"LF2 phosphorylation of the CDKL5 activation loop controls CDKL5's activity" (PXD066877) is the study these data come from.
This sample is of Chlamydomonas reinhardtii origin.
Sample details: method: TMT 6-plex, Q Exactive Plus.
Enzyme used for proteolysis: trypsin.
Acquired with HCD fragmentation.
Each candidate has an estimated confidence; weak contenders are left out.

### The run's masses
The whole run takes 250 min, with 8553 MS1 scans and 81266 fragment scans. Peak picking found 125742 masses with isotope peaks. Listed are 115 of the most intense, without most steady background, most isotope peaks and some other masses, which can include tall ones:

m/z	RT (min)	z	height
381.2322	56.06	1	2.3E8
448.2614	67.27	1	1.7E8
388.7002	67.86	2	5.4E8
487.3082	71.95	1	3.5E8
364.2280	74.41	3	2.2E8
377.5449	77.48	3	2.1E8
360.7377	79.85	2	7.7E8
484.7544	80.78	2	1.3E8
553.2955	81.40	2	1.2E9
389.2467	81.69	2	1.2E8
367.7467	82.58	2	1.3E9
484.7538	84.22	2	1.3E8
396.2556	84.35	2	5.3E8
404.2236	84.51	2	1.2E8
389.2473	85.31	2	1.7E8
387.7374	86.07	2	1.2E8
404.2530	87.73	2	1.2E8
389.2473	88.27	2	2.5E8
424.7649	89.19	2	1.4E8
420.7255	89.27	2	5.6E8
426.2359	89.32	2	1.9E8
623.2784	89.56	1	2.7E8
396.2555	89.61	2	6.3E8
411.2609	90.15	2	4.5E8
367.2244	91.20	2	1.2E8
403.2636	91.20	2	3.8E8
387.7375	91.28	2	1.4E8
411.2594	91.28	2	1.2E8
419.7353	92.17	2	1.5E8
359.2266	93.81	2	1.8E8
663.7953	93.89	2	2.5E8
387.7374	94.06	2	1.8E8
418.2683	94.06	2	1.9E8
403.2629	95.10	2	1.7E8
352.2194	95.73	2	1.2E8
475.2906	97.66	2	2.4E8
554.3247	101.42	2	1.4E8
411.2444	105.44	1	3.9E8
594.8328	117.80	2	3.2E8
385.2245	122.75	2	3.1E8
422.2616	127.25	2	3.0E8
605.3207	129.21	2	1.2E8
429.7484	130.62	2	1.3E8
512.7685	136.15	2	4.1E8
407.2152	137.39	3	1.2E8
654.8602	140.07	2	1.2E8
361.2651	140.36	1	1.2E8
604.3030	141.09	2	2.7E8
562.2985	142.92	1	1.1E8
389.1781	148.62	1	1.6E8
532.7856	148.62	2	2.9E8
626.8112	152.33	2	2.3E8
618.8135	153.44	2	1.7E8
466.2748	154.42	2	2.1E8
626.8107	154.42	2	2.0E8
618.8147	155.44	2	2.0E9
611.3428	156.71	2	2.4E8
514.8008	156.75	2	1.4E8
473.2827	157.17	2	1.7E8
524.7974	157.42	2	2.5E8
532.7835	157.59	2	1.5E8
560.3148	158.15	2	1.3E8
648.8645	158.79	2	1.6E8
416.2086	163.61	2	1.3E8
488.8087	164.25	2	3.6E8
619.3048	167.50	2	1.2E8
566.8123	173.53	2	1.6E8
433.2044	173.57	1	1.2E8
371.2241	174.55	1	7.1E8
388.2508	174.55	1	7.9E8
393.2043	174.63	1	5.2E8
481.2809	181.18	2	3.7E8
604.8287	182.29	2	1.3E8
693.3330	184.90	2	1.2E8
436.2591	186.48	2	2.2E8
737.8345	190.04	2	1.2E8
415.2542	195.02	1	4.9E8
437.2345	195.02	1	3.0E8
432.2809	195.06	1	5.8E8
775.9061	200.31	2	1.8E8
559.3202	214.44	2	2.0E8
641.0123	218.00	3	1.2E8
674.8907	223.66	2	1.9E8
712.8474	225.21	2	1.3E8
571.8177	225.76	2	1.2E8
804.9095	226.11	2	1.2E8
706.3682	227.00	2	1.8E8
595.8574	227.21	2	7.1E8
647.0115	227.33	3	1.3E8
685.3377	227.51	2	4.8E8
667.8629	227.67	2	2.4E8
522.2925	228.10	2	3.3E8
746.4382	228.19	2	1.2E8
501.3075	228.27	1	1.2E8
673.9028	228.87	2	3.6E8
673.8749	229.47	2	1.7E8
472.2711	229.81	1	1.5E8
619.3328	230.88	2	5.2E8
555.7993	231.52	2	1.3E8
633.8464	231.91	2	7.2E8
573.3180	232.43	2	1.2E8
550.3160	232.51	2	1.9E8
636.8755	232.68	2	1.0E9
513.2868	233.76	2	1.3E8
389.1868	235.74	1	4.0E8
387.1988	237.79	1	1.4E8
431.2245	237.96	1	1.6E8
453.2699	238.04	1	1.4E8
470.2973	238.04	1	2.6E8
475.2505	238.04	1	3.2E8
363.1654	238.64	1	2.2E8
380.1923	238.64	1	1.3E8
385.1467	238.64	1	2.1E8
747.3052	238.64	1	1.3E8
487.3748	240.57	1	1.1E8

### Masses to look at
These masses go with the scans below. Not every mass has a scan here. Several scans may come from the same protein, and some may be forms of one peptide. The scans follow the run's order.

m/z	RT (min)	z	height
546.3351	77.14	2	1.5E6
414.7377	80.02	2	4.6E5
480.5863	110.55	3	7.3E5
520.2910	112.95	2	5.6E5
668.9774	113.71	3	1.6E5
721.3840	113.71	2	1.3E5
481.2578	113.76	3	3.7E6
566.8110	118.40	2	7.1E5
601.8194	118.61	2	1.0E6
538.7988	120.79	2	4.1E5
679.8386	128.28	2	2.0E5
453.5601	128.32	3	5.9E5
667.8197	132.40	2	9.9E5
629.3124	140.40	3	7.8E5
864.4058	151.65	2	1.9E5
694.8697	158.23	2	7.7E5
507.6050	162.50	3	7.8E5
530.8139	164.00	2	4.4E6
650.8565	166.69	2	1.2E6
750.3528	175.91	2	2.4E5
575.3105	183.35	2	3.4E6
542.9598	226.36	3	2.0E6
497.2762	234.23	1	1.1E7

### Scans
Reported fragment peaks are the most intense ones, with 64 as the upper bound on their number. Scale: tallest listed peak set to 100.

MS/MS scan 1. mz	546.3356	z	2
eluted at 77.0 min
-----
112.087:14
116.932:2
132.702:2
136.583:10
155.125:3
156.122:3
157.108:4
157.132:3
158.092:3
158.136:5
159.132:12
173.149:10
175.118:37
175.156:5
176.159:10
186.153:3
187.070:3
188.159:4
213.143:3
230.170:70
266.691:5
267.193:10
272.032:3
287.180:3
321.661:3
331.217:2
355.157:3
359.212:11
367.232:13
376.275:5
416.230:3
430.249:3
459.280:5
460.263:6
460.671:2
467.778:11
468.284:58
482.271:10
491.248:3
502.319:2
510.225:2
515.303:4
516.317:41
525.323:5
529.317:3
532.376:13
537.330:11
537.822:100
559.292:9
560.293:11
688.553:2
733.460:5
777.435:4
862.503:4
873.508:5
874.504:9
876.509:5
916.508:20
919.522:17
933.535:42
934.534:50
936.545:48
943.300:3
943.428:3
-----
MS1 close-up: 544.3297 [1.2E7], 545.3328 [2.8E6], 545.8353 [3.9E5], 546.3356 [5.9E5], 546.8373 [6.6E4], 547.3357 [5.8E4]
Fragment annotation: nothing assigned
Match: no confident match

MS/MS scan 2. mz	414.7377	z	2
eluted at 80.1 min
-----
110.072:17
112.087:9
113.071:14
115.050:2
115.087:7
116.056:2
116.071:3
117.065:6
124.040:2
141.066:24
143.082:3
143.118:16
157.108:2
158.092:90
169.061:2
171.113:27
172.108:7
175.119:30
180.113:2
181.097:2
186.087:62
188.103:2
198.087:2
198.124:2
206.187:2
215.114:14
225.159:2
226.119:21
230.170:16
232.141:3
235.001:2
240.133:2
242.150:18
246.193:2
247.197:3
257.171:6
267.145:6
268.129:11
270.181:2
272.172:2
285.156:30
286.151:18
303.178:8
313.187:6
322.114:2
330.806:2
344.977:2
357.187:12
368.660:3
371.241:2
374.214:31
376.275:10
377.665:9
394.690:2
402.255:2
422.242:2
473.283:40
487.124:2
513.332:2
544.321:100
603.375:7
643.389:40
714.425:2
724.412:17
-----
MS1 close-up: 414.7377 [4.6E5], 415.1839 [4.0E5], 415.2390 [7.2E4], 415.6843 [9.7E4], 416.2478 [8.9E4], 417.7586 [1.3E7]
Fragment annotation:
  112.087 imm(R-NH3)
  115.087 int(AA-CO)
  143.082 int(AA)
  143.118 int(AV-CO)
  157.108 y1-H2O
  158.092 a2
  169.061 b2-NH3
  171.113 int(AV)
  175.119 y1
  186.087 b2
  215.114 y2-NH3
  232.141 y2
  242.150 int(AVA)
  267.145 b3-H2O
  268.129 b3-NH3
  270.181 int(VAV)
  285.156 b3
  286.151 y3-NH3
  303.178 y3
  313.187 int(AVAA)
  357.187 y4-NH3
  374.214 y4
  473.283 y5
  544.321 y6
  643.389 y7
  714.425 y8
Match: NAVAVAAGR
Confidence in the match: secure, 99%
Source protein: EF-hand domain-containing protein (CHLRE_03g144607v5, A0A2K3DV58)

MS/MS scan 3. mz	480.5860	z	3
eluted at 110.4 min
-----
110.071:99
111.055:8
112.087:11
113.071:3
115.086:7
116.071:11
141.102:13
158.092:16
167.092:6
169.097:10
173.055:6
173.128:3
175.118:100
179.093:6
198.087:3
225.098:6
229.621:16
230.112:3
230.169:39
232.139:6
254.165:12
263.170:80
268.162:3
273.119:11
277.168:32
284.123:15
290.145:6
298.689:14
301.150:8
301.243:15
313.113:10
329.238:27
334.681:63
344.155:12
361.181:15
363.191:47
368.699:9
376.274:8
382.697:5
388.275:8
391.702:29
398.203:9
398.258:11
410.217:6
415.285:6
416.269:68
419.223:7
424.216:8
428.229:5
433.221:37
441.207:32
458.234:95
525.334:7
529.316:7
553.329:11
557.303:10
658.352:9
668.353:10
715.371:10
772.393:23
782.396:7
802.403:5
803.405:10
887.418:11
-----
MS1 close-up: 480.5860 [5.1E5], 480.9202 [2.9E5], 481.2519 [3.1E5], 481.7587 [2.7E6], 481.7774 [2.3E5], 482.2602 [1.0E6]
Fragment annotation:
  110.071 imm(H)
  112.087 imm(R-NH3)
  141.102 int(PA-CO)
  158.092 y1-NH3
  169.097 int(PA)
  173.055 int(DG)
  175.118 y1
  225.098 int(SH)
  229.621 y4 2+
  230.169 intact tag
  268.162 b3-H2O 2+
  273.119 y2-NH3
  277.168 b3 2+
  284.123 int(PAD)
  290.145 y2
  301.243 a1
  329.238 b1
  334.681 b4 2+
  344.155 y3-NH3
  361.181 y3
  363.191 b5 2+
  382.697 b6-H2O 2+
  388.275 a2
  391.702 b6 2+
  398.258 b2-H2O
  416.269 b2
  433.221 b7-H2O 2+
  441.207 y4-NH3
  458.234 y4
  525.334 a3
  553.329 b3
  557.303 y5
  658.352 y6
  668.353 b4
  715.371 y7
  772.393 y8
  782.396 b6
  887.418 y9
Match: (tmt)-VSHDGGTVPADR
Confidence in the match: secure, 99%
Source protein: Uncharacterized protein (CHLRE_16g658900v5, A0A2K3CTE7)

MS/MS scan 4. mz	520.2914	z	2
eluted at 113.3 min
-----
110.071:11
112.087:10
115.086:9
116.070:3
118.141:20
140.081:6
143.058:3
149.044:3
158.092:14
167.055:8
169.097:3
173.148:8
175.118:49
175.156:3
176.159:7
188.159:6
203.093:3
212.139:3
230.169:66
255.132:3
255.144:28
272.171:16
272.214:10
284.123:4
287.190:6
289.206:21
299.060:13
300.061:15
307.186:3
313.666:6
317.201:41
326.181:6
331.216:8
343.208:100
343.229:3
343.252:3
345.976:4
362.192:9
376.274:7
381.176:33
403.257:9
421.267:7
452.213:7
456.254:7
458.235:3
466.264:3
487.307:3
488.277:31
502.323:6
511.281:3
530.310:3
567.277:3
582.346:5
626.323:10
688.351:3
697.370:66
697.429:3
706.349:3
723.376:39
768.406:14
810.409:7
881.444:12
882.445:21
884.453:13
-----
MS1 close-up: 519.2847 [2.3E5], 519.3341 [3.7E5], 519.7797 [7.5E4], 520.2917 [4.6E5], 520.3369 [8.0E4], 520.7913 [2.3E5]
Fragment annotation:
  112.087 imm(R-NH3)
  158.092 y1-NH3
  169.097 int(PA)
  175.118 y1
  230.169 intact tag
  255.144 y2-NH3
  272.171 y2
  284.123 int(PAD)
  289.206 a1
  313.666 y6 2+
  317.201 b1
  326.181 y3-NH3
  343.208 y3
  362.192 y7 2+
  381.176 int(PPAD)
  452.213 int(PPADA)
  458.235 y4
  511.281 prec-H2O 2+
  582.346 b4
  626.323 y6
  697.370 b5
  706.349 y7-NH3
  723.376 y7
  768.406 b6
Match: (tmt)-SPPADAPR
Confidence in the match: secure, 99%
Source protein: Uncharacterized protein (CHLRE_16g658900v5, A0A2K3CTE7)

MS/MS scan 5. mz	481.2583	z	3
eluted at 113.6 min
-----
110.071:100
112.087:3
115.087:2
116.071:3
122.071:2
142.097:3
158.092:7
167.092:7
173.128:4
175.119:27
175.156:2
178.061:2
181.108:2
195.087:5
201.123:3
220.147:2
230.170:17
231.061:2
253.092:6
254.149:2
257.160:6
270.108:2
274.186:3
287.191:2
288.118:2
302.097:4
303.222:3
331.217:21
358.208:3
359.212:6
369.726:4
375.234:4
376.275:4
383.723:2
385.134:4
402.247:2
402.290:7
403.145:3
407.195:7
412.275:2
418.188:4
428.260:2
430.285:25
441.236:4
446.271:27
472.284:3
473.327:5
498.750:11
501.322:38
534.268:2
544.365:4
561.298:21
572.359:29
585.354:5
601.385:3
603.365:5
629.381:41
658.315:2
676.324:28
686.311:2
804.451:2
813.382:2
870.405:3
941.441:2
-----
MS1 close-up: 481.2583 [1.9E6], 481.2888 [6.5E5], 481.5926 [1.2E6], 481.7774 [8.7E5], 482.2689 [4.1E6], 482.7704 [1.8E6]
Fragment annotation:
  110.071 imm(H)
  112.087 imm(R-NH3)
  158.092 y1-NH3
  167.092 int(GH-CO)
  173.128 int(TV-CO)
  175.119 y1
  195.087 int(GH)
  201.123 int(TV)
  230.170 intact tag
  231.061 int(DD)
  253.092 int(HD)
  257.160 y2-NH3
  270.108 int(DAT-H2O)
  274.186 y2
  288.118 int(DAT)
  302.097 int(DDA)
  303.222 a1
  331.217 b1
  358.208 y3-NH3
  375.234 y3
  383.723 b6 2+
  402.290 a2
  403.145 int(DDAT)
  407.195 y7 2+
  412.275 b2-H2O
  428.260 y4-H2O
  430.285 b2
  441.236 b7 2+
  446.271 y4
  473.327 a3
  498.750 b8 2+
  501.322 b3
  534.268 b9 2+
  544.365 a4
  561.298 y5
  572.359 b4
  601.385 a5
  629.381 b5
  658.315 y6-H2O
  676.324 y6
  813.382 y7
  870.405 y8
  941.441 y9
Match: (tmt)-TVAAGHDDATVR
Confidence in the match: secure, 99%
Source protein: Uncharacterized protein (CHLRE_10g423600v5, A0A2K3D9D5)

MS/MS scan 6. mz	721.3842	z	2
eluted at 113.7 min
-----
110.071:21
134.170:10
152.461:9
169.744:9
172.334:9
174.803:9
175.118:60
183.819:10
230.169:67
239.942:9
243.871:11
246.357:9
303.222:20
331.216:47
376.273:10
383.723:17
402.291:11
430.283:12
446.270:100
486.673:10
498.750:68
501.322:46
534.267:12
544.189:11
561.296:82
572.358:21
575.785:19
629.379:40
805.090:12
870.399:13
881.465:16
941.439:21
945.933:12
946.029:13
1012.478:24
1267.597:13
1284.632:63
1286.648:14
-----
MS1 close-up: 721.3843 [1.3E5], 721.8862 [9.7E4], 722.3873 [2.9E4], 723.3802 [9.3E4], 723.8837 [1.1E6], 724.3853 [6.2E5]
Same neutral mass as scan 5, at another charge and at about the same time. Recurring here: scan 5's b6 2+, b8 2+, b9 2+, y1, y4, y5, y8 and y9.
Fragment annotation:
  110.071 imm(H)
  175.118 y1
  230.169 intact tag
  303.222 a1
  331.216 b1
  383.723 b6 2+
  402.291 a2
  430.283 b2
  446.270 y4
  498.750 b8 2+
  501.322 b3
  534.267 b9 2+
  561.296 y5
  572.358 b4
  575.785 b10-H2O 2+
  629.379 b5
  870.399 y8
  881.465 b7
  941.439 y9
  1012.478 y10
Match: (tmt)-TVAAGHDDATVR
Confidence in the match: secure, 99%
Source protein: Uncharacterized protein (CHLRE_10g423600v5, A0A2K3D9D5)

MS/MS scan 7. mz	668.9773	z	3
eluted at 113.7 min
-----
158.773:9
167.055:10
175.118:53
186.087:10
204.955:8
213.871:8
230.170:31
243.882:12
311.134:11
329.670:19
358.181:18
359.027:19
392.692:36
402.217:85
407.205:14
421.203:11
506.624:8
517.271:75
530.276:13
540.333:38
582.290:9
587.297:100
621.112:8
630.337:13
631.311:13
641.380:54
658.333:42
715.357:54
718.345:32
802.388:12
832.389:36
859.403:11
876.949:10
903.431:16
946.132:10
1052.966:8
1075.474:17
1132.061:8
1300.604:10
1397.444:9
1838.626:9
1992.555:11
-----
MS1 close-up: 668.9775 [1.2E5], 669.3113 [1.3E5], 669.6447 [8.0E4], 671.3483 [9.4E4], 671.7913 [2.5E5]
Fragment annotation:
  175.118 y1
  186.087 int(AN)
  230.170 intact tag
  402.217 b2
  517.271 y5
  530.276 b4
  587.297 b5
  630.337 a6
  631.311 y6
  658.333 b6
  715.357 b7
  718.345 y7
  802.388 b8
  832.389 y8
  859.403 b9
  903.431 y9
  1075.474 y11
Match: (tmt)-GN(deam)GAGAGSGAGDANSNPSSAR
Confidence in the match: secure, 98%
Source protein: Uncharacterized protein (CHLRE_16g658900v5, A0A2K3CTE7)

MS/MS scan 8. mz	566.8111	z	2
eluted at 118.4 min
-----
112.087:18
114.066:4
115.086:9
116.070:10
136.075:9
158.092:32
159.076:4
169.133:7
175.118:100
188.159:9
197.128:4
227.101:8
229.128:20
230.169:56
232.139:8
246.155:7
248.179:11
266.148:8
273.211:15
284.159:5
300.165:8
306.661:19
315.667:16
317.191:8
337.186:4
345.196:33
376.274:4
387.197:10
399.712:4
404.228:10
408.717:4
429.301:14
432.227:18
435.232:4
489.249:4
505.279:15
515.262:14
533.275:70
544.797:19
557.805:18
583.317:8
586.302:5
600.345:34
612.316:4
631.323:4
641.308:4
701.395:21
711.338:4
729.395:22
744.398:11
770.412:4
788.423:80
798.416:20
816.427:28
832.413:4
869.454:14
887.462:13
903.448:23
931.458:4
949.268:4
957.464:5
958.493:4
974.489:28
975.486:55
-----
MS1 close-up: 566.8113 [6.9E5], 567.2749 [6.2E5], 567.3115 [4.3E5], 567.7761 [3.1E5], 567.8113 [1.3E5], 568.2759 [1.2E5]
Fragment annotation:
  112.087 imm(R-NH3)
  158.092 y1-NH3
  159.076 int(SA)
  169.133 int(PV-CO)
  175.118 y1
  197.128 int(PV)
  229.128 y2-NH3
  230.169 intact tag
  246.155 y2
  266.148 int(PVS-H2O)
  284.159 int(PVS)
  300.165 y3-NH3
  317.191 y3
  345.196 b1
  387.197 y4-NH3
  432.227 b2
  505.279 a3
  515.262 b3-H2O
  533.275 b3
  557.805 prec-H2O 2+
  583.317 y6-NH3
  600.345 y6
  612.316 b4-H2O
  701.395 y7
  729.395 b5
  770.412 y8-H2O
  788.423 y8
  798.416 b6-H2O
  816.427 b6
  869.454 b7-H2O
  887.462 b7
  958.493 b8
Match: (tmt)-DSTPVSAAR
Confidence in the match: secure, 99%
Source protein: Protein kinase domain-containing protein (CHLRE_06g251050v5, A0A2K3DLY4)

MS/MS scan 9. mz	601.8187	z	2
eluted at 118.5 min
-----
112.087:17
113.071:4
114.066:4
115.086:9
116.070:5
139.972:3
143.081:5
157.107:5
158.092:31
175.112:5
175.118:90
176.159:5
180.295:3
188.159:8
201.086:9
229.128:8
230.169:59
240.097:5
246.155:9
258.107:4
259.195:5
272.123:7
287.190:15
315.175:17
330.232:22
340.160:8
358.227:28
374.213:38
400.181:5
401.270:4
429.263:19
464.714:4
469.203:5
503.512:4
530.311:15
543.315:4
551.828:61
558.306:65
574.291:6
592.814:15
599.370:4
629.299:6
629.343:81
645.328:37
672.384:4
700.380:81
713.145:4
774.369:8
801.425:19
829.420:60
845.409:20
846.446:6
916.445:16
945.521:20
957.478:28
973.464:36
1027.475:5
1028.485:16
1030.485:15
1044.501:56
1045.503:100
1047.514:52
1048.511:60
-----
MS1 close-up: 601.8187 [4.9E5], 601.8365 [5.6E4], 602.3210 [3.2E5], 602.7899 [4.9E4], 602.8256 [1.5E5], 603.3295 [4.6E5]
Fragment annotation:
  112.087 imm(R-NH3)
  115.086 int(AA-CO)
  143.081 int(AA)
  157.107 y1-H2O
  158.092 y1-NH3
  175.118 y1
  201.086 int(AE)
  229.128 y2-NH3
  230.169 intact tag
  240.097 int(EQ-H2O)
  246.155 y2
  258.107 int(EQ)
  259.195 a1
  272.123 int(AAE)
  287.190 b1
  330.232 a2
  358.227 b2
  374.213 y3
  400.181 int(AAEQ)
  401.270 a3
  429.263 b3
  530.311 a4
  558.306 b4
  574.291 y5
  592.814 prec-H2O 2+
  629.343 b5
  645.328 y6
  672.384 a6
  700.380 b6
  774.369 y7
  801.425 a7
  829.420 b7
  845.409 y8
  916.445 y9
  957.478 b8
Match: (tmt)-GAAEAAEQAR
Confidence in the match: secure, 99%
Source protein: EF-hand domain-containing protein (CHLRE_03g144607v5, A0A2K3DV58)

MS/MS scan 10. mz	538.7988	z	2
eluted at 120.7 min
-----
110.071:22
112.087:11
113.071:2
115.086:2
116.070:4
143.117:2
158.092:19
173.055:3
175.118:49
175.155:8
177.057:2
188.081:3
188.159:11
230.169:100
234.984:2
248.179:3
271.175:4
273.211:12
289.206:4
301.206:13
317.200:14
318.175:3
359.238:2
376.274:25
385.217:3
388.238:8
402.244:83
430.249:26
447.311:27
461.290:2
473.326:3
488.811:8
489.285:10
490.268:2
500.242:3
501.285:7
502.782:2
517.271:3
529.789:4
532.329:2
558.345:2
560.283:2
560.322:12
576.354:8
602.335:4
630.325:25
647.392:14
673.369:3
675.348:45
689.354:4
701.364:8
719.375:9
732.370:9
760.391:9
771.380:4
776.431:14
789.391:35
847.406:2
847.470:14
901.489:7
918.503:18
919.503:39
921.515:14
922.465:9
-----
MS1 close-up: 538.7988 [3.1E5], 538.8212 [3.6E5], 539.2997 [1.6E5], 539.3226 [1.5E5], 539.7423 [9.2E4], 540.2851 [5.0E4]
Fragment annotation:
  112.087 imm(R-NH3)
  158.092 y1-NH3
  175.118 y1
  230.169 intact tag
  271.175 y2-NH3
  289.206 a1
  317.200 b1
  385.217 y4-NH3
  388.238 b2
  402.244 y4
  461.290 a3
  489.285 b3
  500.242 y5-NH3
  517.271 y5
  529.789 prec-H2O 2+
  532.329 a4
  560.322 b4
  675.348 b5
  689.354 y7
  732.370 b6
  760.391 y8
  771.380 b7-H2O
  789.391 b7
Match: (tmt)-SATADGGLR
Confidence in the match: secure, 99%
Source protein: EF-hand domain-containing protein (CHLRE_12g545500v5, A0A2K3D6K7)

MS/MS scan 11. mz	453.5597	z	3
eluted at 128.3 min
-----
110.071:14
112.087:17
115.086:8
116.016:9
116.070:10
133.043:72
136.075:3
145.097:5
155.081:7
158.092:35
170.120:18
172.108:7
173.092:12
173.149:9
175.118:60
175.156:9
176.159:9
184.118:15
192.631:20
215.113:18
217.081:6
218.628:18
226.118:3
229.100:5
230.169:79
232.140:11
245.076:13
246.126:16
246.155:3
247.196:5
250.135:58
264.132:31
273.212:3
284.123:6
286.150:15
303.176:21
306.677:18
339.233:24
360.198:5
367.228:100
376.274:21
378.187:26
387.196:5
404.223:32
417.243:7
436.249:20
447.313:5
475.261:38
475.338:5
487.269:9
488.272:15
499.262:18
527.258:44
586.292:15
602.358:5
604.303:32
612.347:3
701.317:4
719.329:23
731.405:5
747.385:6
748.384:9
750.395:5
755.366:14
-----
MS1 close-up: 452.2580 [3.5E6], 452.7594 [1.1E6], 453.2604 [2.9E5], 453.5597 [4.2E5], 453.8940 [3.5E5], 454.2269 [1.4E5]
Fragment annotation:
  110.071 imm(H)
  112.087 imm(R-NH3)
  133.043 imm(C(cam))
  145.097 int(AT-CO)
  155.081 int(AT-H2O)
  158.092 y1-NH3
  173.092 int(AT)
  175.118 y1
  184.118 b1 2+
  215.113 y2-NH3
  217.081 int(DE-CO)
  230.169 intact tag
  232.140 y2
  245.076 int(DE)
  264.132 b2 2+
  286.150 y3-NH3
  303.176 y3
  339.233 a1
  367.228 b1
  378.187 b4 2+
  387.196 y4-NH3
  404.223 y4
  475.261 y5
  499.262 a2
  527.258 b2
  586.292 y6-H2O
  604.303 y6
  612.347 a3
  701.317 y7-H2O
  719.329 y7
  755.366 b4
Match: (tmt)-HC(cam)LDEATAGR
Confidence in the match: secure, 99%
Source protein: Protein kinase domain-containing protein (CHLRE_06g251050v5, A0A2K3DLY4)

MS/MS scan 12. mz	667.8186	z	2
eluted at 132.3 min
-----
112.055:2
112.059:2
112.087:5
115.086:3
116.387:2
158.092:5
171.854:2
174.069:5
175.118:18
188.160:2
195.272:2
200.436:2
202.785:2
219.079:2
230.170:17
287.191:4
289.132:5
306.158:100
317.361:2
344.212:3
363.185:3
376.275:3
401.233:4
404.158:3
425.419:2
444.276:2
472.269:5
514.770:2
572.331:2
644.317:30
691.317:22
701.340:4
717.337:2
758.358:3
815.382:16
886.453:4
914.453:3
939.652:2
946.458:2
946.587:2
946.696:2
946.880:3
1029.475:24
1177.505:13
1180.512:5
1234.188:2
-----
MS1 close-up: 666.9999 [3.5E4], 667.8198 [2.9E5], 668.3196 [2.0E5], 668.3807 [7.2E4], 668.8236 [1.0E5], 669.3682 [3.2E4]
Fragment annotation:
  112.087 imm(R-NH3)
  158.092 y1-NH3
  175.118 y1
  230.170 intact tag
  287.191 b1
  289.132 y2-NH3
  306.158 y2
  344.212 b2
  401.233 b3
  404.158 y3-NH3
  444.276 a4
  472.269 b4
  644.317 b6
  691.317 y7
  701.340 b7
  758.358 b8
  815.382 b9
  886.453 a10
  914.453 b10
  1029.475 b11
Match: (tmt)-GGGAGDGGGVDMR
Confidence in the match: secure, 99%
Source protein: Uncharacterized protein (CHLRE_16g658900v5, A0A2K3CTE7)

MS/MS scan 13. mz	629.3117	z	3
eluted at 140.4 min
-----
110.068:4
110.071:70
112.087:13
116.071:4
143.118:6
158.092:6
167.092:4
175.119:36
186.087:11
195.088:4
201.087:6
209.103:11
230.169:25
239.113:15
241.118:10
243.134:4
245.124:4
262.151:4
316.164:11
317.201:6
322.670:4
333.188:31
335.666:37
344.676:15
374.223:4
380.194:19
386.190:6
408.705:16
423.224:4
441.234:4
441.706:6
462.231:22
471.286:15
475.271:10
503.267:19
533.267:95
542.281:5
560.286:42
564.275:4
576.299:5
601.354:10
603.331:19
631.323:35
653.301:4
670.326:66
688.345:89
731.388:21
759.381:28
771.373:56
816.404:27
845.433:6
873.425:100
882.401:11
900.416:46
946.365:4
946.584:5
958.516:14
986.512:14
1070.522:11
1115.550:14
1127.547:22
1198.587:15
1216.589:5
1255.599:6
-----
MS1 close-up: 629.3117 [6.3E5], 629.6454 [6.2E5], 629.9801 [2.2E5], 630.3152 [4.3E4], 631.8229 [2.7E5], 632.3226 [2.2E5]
Fragment annotation:
  110.071 imm(H)
  112.087 imm(R-NH3)
  158.092 y1-NH3
  175.119 y1
  186.087 int(GAG)
  201.087 int(AE)
  209.103 int(HA)
  230.169 intact tag
  239.113 int(TH)
  243.134 int(LE)
  245.124 y2-NH3
  262.151 y2
  316.164 y3-NH3
  317.201 b1
  333.188 y3
  335.666 y6 2+
  374.223 b2
  386.190 y7 2+
  441.706 y8-H2O 2+
  462.231 y4
  475.271 a3
  503.267 b3
  533.267 y5
  542.281 b4-H2O
  560.286 b4
  564.275 y11 2+
  603.331 a5
  631.323 b5
  653.301 y6-NH3
  670.326 y6
  688.345 b6
  731.388 a7
  759.381 b7
  771.373 y7
  816.404 b8
  845.433 a9
  873.425 b9
  882.401 y8-H2O
  900.416 y8
  958.516 a10
  986.512 b10
  1070.522 y10
  1115.550 b11
  1127.547 y11
  1198.587 y12
  1216.589 b12
  1255.599 y13
Match: (tmt)-SGEGAGAGGLETHAEASR
Confidence in the match: secure, 99%
Source protein: EF-hand domain-containing protein (CHLRE_12g545500v5, A0A2K3D6K7)

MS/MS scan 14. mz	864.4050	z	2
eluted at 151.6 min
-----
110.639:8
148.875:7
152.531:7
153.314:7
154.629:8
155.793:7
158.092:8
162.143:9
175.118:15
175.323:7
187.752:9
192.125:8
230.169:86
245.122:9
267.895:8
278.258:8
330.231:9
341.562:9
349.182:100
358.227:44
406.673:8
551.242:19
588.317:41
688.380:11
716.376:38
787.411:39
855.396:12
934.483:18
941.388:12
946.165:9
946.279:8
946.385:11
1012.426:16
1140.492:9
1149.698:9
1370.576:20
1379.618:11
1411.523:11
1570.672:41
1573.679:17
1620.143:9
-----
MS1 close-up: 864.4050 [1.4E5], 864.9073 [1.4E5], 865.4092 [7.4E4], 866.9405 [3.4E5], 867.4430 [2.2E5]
Fragment annotation:
  158.092 y1-NH3
  175.118 y1
  230.169 intact tag
  245.122 y2-NH3
  330.231 a1
  349.182 y3
  358.227 b1
  551.242 y5
  588.317 b3
  688.380 a4
  716.376 b4
  787.411 b5
  855.396 prec-H2O 2+
  934.483 b6
  941.388 y8
  1012.426 y9
  1140.492 y10
  1370.576 y12
  1379.618 b10
Match: (tmt)-QTEQAFNESDSSR
Confidence in the match: secure, 99%
Source protein: Uncharacterized protein (CHLRE_16g658900v5, A0A2K3CTE7)

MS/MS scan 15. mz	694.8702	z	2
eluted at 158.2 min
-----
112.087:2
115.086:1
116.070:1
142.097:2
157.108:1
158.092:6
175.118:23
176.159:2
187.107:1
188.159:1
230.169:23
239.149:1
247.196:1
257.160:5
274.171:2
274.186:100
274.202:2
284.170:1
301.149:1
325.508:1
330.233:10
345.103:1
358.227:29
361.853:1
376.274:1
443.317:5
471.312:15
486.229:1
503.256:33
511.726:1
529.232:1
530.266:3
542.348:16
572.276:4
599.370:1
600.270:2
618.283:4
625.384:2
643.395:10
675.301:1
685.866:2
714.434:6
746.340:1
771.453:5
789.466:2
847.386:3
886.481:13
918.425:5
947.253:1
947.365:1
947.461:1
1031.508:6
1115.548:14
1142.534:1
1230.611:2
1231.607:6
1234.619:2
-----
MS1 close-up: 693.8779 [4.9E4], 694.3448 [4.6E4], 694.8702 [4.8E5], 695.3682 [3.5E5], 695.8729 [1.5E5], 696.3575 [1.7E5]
Fragment annotation:
  112.087 imm(R-NH3)
  157.108 y1-H2O
  158.092 y1-NH3
  175.118 y1
  230.169 intact tag
  257.160 y2-NH3
  274.186 y2
  301.149 int(ATAG)
  330.233 a1
  345.103 int(N(deam)GGD)
  358.227 b1
  443.317 a2
  471.312 b2
  486.229 y5-NH3
  503.256 y5
  542.348 b3
  600.270 y6-H2O
  618.283 y6
  625.384 b4-H2O
  643.395 b4
  675.301 y7
  685.866 prec-H2O 2+
  714.434 b5
  746.340 y8
  771.453 b6
  847.386 y9
  886.481 b7
  918.425 y10
  1031.508 y11
  1115.548 b10
Match: (tmt)-QLATAGN(deam)GGDVR
Confidence in the match: secure, 99%
Source protein: Uncharacterized protein (CHLRE_10g423600v5, A0A2K3D9D5)

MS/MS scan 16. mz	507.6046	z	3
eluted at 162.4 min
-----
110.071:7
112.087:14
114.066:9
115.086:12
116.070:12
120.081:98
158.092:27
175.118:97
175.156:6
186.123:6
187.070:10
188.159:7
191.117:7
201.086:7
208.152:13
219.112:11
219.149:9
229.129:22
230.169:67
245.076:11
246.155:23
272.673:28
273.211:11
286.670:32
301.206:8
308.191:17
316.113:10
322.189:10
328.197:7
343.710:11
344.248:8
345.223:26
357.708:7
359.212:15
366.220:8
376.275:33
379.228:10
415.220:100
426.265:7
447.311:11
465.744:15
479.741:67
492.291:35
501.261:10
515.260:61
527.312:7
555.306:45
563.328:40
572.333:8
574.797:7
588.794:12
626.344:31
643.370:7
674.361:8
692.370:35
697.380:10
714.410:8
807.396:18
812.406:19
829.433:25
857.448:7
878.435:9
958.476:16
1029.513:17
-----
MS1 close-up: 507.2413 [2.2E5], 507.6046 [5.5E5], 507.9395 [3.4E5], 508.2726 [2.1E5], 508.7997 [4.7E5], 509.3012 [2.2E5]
Fragment annotation:
  112.087 imm(R-NH3)
  120.081 imm(F)
  158.092 y1-NH3
  175.118 y1
  187.070 int(GE)
  191.117 int(AF-CO)
  201.086 int(EA)
  219.112 int(AF)
  229.129 y2-NH3
  230.169 intact tag
  245.076 int(DE)
  246.155 y2
  286.670 b3 2+
  316.113 int(ADE)
  322.189 b4 2+
  328.197 y3-NH3
  345.223 y3
  357.708 b5 2+
  415.220 b6 2+
  426.265 b2-NH3
  479.741 b7 2+
  492.291 y4
  515.260 b8 2+
  555.306 b3-NH3
  563.328 y5
  572.333 b3
  588.794 b9 2+
  626.344 b4-NH3
  643.370 b4
  674.361 y6-H2O
  692.370 y6
  697.380 b5-NH3
  714.410 b5
  807.396 y7
  812.406 b6-NH3
  829.433 b6
  878.435 y8
  958.476 b7
  1029.513 b8
Match: (tmt)-RGEAADEAFVAR
Confidence in the match: secure, 99%
Source protein: Protein kinase domain-containing protein (CHLRE_06g251050v5, A0A2K3DLY4)

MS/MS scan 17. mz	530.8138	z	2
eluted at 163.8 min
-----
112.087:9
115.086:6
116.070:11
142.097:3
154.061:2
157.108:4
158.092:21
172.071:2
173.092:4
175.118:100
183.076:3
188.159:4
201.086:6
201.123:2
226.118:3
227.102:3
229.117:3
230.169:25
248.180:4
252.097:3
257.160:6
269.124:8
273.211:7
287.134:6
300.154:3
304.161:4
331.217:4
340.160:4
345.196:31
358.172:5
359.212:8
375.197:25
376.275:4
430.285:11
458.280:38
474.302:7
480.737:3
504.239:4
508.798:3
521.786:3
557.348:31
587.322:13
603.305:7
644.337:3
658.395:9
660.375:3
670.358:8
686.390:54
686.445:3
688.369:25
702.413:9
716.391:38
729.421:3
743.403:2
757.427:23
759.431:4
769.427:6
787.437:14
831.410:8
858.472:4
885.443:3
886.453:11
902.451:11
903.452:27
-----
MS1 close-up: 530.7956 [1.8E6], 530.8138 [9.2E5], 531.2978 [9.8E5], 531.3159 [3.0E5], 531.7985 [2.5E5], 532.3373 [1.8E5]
Fragment annotation:
  112.087 imm(R-NH3)
  157.108 y1-H2O
  158.092 y1-NH3
  175.118 y1
  230.169 intact tag
  257.160 y2-NH3
  331.217 a1
  359.212 b1
  430.285 a2
  458.280 b2
  474.302 y4
  587.322 b3
  660.375 a4
  670.358 b4-H2O
  688.369 b4
  702.413 y6
  769.427 b5-H2O
  787.437 b5
Match: (tmt)-EVETVVR
Confidence in the match: secure, 99%
Source protein: Uncharacterized protein (CHLRE_16g658900v5, A0A2K3CTE7)
Looks chimeric with: (tmt)-DLVEAER, 2+, precursor 530.80. Ions: y2 304.161, y3 375.197, y4 504.239, b3 557.348, y5 603.305, b4 686.390, y6 716.391, b5 757.427

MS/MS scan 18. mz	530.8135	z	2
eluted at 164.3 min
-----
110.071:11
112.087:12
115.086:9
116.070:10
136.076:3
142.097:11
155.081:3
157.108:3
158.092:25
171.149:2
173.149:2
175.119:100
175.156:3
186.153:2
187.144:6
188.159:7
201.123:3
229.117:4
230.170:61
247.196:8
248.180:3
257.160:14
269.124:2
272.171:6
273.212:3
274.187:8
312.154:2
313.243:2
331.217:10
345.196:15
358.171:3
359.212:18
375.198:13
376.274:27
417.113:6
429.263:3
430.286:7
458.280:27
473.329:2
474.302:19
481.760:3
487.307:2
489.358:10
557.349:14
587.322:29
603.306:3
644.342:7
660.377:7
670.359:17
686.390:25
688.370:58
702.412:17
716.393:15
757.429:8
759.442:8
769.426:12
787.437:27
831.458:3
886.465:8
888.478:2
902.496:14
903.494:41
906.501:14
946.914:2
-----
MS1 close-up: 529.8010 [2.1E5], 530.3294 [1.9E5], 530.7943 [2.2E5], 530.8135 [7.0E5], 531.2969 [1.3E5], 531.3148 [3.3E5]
The same precursor as scan 17. Recurring here: that scan's b1, b2, b3, b4, b5, y1, y4 and y6.
Fragment annotation:
  112.087 imm(R-NH3)
  157.108 y1-H2O
  158.092 y1-NH3
  175.119 y1
  201.123 int(TV)
  229.117 int(VE)
  230.170 intact tag
  257.160 y2-NH3
  274.187 y2
  331.217 a1
  359.212 b1
  430.286 a2
  458.280 b2
  474.302 y4
  587.322 b3
  660.377 a4
  670.359 b4-H2O
  688.370 b4
  702.412 y6
  759.442 a5
  769.426 b5-H2O
  787.437 b5
Match: (tmt)-EVETVVR
Confidence in the match: secure, 98%
Source protein: Uncharacterized protein (CHLRE_16g658900v5, A0A2K3CTE7)
Looks chimeric with: (tmt)-DLVEAER, 2+, precursor 530.80. Ions: y3 375.198, b3 557.349, y5 603.306, b4 686.390, y6 716.393, b5 757.429, b6 886.465

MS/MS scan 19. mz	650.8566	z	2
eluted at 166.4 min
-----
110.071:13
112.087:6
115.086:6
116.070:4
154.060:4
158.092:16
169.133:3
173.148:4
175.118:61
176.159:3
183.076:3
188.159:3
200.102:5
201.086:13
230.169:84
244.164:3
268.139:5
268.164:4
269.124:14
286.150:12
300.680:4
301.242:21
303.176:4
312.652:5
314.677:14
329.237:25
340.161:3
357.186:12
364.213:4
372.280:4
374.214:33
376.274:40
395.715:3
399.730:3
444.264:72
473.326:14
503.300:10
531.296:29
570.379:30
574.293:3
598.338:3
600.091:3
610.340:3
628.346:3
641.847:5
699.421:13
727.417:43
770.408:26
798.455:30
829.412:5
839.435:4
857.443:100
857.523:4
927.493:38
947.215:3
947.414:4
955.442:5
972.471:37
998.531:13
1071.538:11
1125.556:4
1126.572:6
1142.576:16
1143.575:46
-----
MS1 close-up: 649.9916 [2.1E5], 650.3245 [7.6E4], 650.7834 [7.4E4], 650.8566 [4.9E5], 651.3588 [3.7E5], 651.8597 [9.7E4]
Fragment annotation:
  112.087 imm(R-NH3)
  158.092 y1-NH3
  175.118 y1
  183.076 int(AE-H2O)
  200.102 int(AQ)
  201.086 int(AE)
  230.169 intact tag
  268.164 int(PVA)
  286.150 y2-NH3
  301.242 a1
  303.176 y2
  329.237 b1
  357.186 y3-NH3
  374.214 y3
  444.264 b2
  503.300 a3
  531.296 b3
  574.293 y5
  610.340 b4-H2O
  628.346 b4
  641.847 prec-H2O 2+
  699.421 a5
  727.417 b5
  770.408 y7
  798.455 b6
  839.435 y8-H2O
  857.443 y8
  927.493 b7
  955.442 y9-NH3
  972.471 y9
  998.531 b8
Match: (tmt)-VDSPVAEAQR
Confidence in the match: secure, 99%
Source protein: Protein kinase domain-containing protein (CHLRE_06g251050v5, A0A2K3DLY4)

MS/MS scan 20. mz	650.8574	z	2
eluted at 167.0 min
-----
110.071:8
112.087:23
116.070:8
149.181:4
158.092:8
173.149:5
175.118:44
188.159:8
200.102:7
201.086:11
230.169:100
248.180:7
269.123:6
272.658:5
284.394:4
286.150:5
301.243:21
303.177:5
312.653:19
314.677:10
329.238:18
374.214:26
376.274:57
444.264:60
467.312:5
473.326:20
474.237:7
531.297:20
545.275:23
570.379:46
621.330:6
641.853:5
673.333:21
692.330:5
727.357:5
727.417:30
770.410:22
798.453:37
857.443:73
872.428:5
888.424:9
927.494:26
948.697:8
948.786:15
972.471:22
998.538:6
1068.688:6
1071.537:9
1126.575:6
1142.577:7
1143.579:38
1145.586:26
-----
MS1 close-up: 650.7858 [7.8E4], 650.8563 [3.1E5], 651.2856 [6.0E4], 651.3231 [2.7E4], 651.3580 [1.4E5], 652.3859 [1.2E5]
The same precursor as scan 19. Recurring here: scan 19's b7, b8, y1, y2, y3, y7, y8 and y9.
Fragment annotation:
  112.087 imm(R-NH3)
  158.092 y1-NH3
  175.118 y1
  200.102 int(AQ)
  201.086 int(AE)
  230.169 intact tag
  286.150 y2-NH3
  301.243 a1
  303.177 y2
  329.238 b1
  374.214 y3
  444.264 b2
  531.297 b3
  641.853 prec-H2O 2+
  727.417 b5
  770.410 y7
  798.453 b6
  857.443 y8
  927.494 b7
  972.471 y9
  998.538 b8
Match: (tmt)-VDSPVAEAQR
Confidence in the match: secure, 99%
Source protein: Protein kinase domain-containing protein (CHLRE_06g251050v5, A0A2K3DLY4)

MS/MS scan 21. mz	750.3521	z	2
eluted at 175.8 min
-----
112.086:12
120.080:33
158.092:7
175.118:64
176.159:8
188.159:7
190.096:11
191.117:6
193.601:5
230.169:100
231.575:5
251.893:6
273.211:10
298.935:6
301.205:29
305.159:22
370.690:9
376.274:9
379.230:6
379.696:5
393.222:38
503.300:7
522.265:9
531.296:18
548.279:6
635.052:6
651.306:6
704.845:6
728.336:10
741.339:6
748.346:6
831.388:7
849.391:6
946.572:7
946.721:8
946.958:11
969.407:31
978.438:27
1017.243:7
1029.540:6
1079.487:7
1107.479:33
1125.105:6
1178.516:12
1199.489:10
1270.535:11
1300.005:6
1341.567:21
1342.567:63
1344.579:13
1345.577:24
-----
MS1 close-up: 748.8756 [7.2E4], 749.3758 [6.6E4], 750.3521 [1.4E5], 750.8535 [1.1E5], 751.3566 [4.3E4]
Fragment annotation:
  112.086 imm(R-NH3)
  120.080 imm(F)
  158.092 y1-NH3
  175.118 y1
  230.169 intact tag
  273.211 a1
  301.205 b1
  305.159 y2-NH3
  393.222 y3
  503.300 a3
  522.265 y4
  531.296 b3
  651.306 y5
  741.339 prec-H2O 2+
  748.346 b5
  831.388 b6-H2O
  849.391 b6
  969.407 y8
  978.438 b7
  1079.487 a8
  1107.479 b8
  1178.516 b9
  1199.489 y10
Match: (tmt)-ATEGC(cam)TEEAFR
Confidence in the match: secure, 99%
Source protein: Guanine nucleotide-binding protein subunit beta-like protein (CHLRE_12g495650v5, A0A2K3D224)

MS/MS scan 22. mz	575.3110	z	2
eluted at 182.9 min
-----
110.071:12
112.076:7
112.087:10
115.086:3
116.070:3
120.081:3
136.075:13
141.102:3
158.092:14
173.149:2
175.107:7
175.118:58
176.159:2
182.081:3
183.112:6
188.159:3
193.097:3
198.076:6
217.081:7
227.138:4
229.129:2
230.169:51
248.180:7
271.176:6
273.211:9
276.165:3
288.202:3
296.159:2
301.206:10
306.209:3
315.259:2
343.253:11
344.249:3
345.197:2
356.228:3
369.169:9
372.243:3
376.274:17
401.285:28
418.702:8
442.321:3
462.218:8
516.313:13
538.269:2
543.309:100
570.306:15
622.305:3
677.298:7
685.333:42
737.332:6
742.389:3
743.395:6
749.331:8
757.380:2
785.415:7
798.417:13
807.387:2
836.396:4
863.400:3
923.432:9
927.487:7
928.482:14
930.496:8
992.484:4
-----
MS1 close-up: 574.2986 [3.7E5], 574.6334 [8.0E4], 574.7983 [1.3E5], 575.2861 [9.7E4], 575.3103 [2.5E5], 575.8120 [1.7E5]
Fragment annotation:
  112.087 imm(R-NH3)
  158.092 y1-NH3
  175.118 y1
  230.169 intact tag
  271.176 y2-NH3
  273.211 a1
  288.202 y2
  301.206 b1
  344.249 a2
  372.243 b2
  401.285 y3
  516.313 y4
  543.309 prec-CH4SO 2+
  570.306 b4-CH4SO
  685.333 b5-CH4SO
  749.331 b5
  785.415 y7-CH4SO
  798.417 b6-CH4SO
Match: (tmt)-AAM(ox)DDILR
Confidence in the match: probable, 85%
Runners-up: something unlisted (outside chance, 15%)
Source protein: Protein kinase domain-containing protein (CHLRE_06g251050v5, A0A2K3DLY4)

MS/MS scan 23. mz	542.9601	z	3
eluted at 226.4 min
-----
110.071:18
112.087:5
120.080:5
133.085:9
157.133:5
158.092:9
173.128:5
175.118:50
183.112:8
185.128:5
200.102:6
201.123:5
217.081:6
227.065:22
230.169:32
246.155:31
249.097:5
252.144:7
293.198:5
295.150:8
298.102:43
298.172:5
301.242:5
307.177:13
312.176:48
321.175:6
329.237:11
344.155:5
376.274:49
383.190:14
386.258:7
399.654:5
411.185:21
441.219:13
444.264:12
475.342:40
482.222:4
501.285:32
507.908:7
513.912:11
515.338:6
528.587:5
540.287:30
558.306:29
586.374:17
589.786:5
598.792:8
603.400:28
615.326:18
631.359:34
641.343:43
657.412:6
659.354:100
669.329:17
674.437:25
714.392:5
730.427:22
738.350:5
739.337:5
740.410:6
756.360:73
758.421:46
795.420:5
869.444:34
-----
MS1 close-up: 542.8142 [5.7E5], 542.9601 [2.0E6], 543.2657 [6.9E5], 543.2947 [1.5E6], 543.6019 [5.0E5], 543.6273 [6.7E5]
Fragment annotation:
  110.071 imm(H)
  112.087 imm(R-NH3)
  158.092 y1-NH3
  173.128 int(TV-CO)
  175.118 y1
  183.112 int(TV-H2O)
  201.123 int(TV)
  217.081 int(SE)
  230.169 intact tag
  295.150 y2-NH3
  301.242 a1
  312.176 y2
  329.237 b1
  386.258 b2
  441.219 y3
  501.285 b3
  540.287 y4
  558.306 b4
  631.359 a5
  641.343 b5-H2O
  659.354 b5
  669.329 y5
  730.427 a6
  738.350 y6-H2O
  739.337 y6-NH3
  740.410 b6-H2O
  756.360 y6
  758.421 b6
  869.444 y7
Match: (tmt)-VGDGTVLSEVEHR
Confidence in the match: secure, 99%
Source protein: Uncharacterized protein (CHLRE_10g423600v5, A0A2K3D9D5)

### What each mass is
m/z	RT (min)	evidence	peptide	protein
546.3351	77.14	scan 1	not assigned	-
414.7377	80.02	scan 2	NAVAVAAGR	EF-hand domain-containing protein (A0A2K3DV58)
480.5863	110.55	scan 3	(tmt)-VSHDGGTVPADR	Uncharacterized protein (A0A2K3CTE7)
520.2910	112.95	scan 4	(tmt)-SPPADAPR	Uncharacterized protein (A0A2K3CTE7)
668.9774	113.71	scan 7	(tmt)-GN(deam)GAGAGSGAGDANSNPSSAR	Uncharacterized protein (A0A2K3CTE7)
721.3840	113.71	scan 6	(tmt)-TVAAGHDDATVR	Uncharacterized protein (A0A2K3D9D5)
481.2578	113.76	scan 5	(tmt)-TVAAGHDDATVR	Uncharacterized protein (A0A2K3D9D5)
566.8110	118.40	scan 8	(tmt)-DSTPVSAAR	Protein kinase domain-containing protein (A0A2K3DLY4)
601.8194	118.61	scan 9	(tmt)-GAAEAAEQAR	EF-hand domain-containing protein (A0A2K3DV58)
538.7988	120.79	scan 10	(tmt)-SATADGGLR	EF-hand domain-containing protein (A0A2K3D6K7)
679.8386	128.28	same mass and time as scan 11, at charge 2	(tmt)-HC(cam)LDEATAGR	Protein kinase domain-containing protein (A0A2K3DLY4)
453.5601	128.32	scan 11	(tmt)-HC(cam)LDEATAGR	Protein kinase domain-containing protein (A0A2K3DLY4)
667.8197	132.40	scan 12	(tmt)-GGGAGDGGGVDMR	Uncharacterized protein (A0A2K3CTE7)
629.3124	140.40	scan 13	(tmt)-SGEGAGAGGLETHAEASR	EF-hand domain-containing protein (A0A2K3D6K7)
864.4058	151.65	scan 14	(tmt)-QTEQAFNESDSSR	Uncharacterized protein (A0A2K3CTE7)
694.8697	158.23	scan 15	(tmt)-QLATAGN(deam)GGDVR	Uncharacterized protein (A0A2K3D9D5)
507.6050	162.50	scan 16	(tmt)-RGEAADEAFVAR	Protein kinase domain-containing protein (A0A2K3DLY4)
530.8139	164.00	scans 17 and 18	(tmt)-EVETVVR	Uncharacterized protein (A0A2K3CTE7)
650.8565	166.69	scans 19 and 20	(tmt)-VDSPVAEAQR	Protein kinase domain-containing protein (A0A2K3DLY4)
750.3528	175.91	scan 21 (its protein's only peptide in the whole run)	(tmt)-ATEGC(cam)TEEAFR	Guanine nucleotide-binding protein subunit beta-like protein (A0A2K3D224) (rests on one peptide)
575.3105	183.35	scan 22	(tmt)-AAM(ox)DDILR	Protein kinase domain-containing protein (A0A2K3DLY4)
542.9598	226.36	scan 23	(tmt)-VGDGTVLSEVEHR	Uncharacterized protein (A0A2K3D9D5)
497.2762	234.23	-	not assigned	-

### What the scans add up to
- Scans 2 and 9: 2 peptides of EF-hand domain-containing protein (CHLRE_03g144607v5, A0A2K3DV58). These scans cover residues 1230-1239 and 1764-1772 of its 1933 residues.
- Scans 3, 4, 7, 12, 14, 17 and 18: 6 peptides of Uncharacterized protein (CHLRE_16g658900v5, A0A2K3CTE7). These scans cover residues 93-100, 785-797, 931-942, 1035-1047, 1141-1161 and 2033-2039 of its 2068 residues.
- Scans 5, 6, 15 and 23: 3 peptides of Uncharacterized protein (CHLRE_10g423600v5, A0A2K3D9D5). These scans cover residues 1001-1012, 1893-1904 and 1908-1920 of its 2169 residues.
- Scans 8, 11, 16, 19, 20 and 22: 5 peptides of Protein kinase domain-containing protein (CHLRE_06g251050v5, A0A2K3DLY4). These scans cover residues 110-119, 175-186, 511-520, 661-668 and 906-914 of its 1043 residues.
- Scans 10 and 13: 2 peptides of EF-hand domain-containing protein (CHLRE_12g545500v5, A0A2K3D6K7). These scans cover residues 308-316 and 385-402 of its 1651 residues.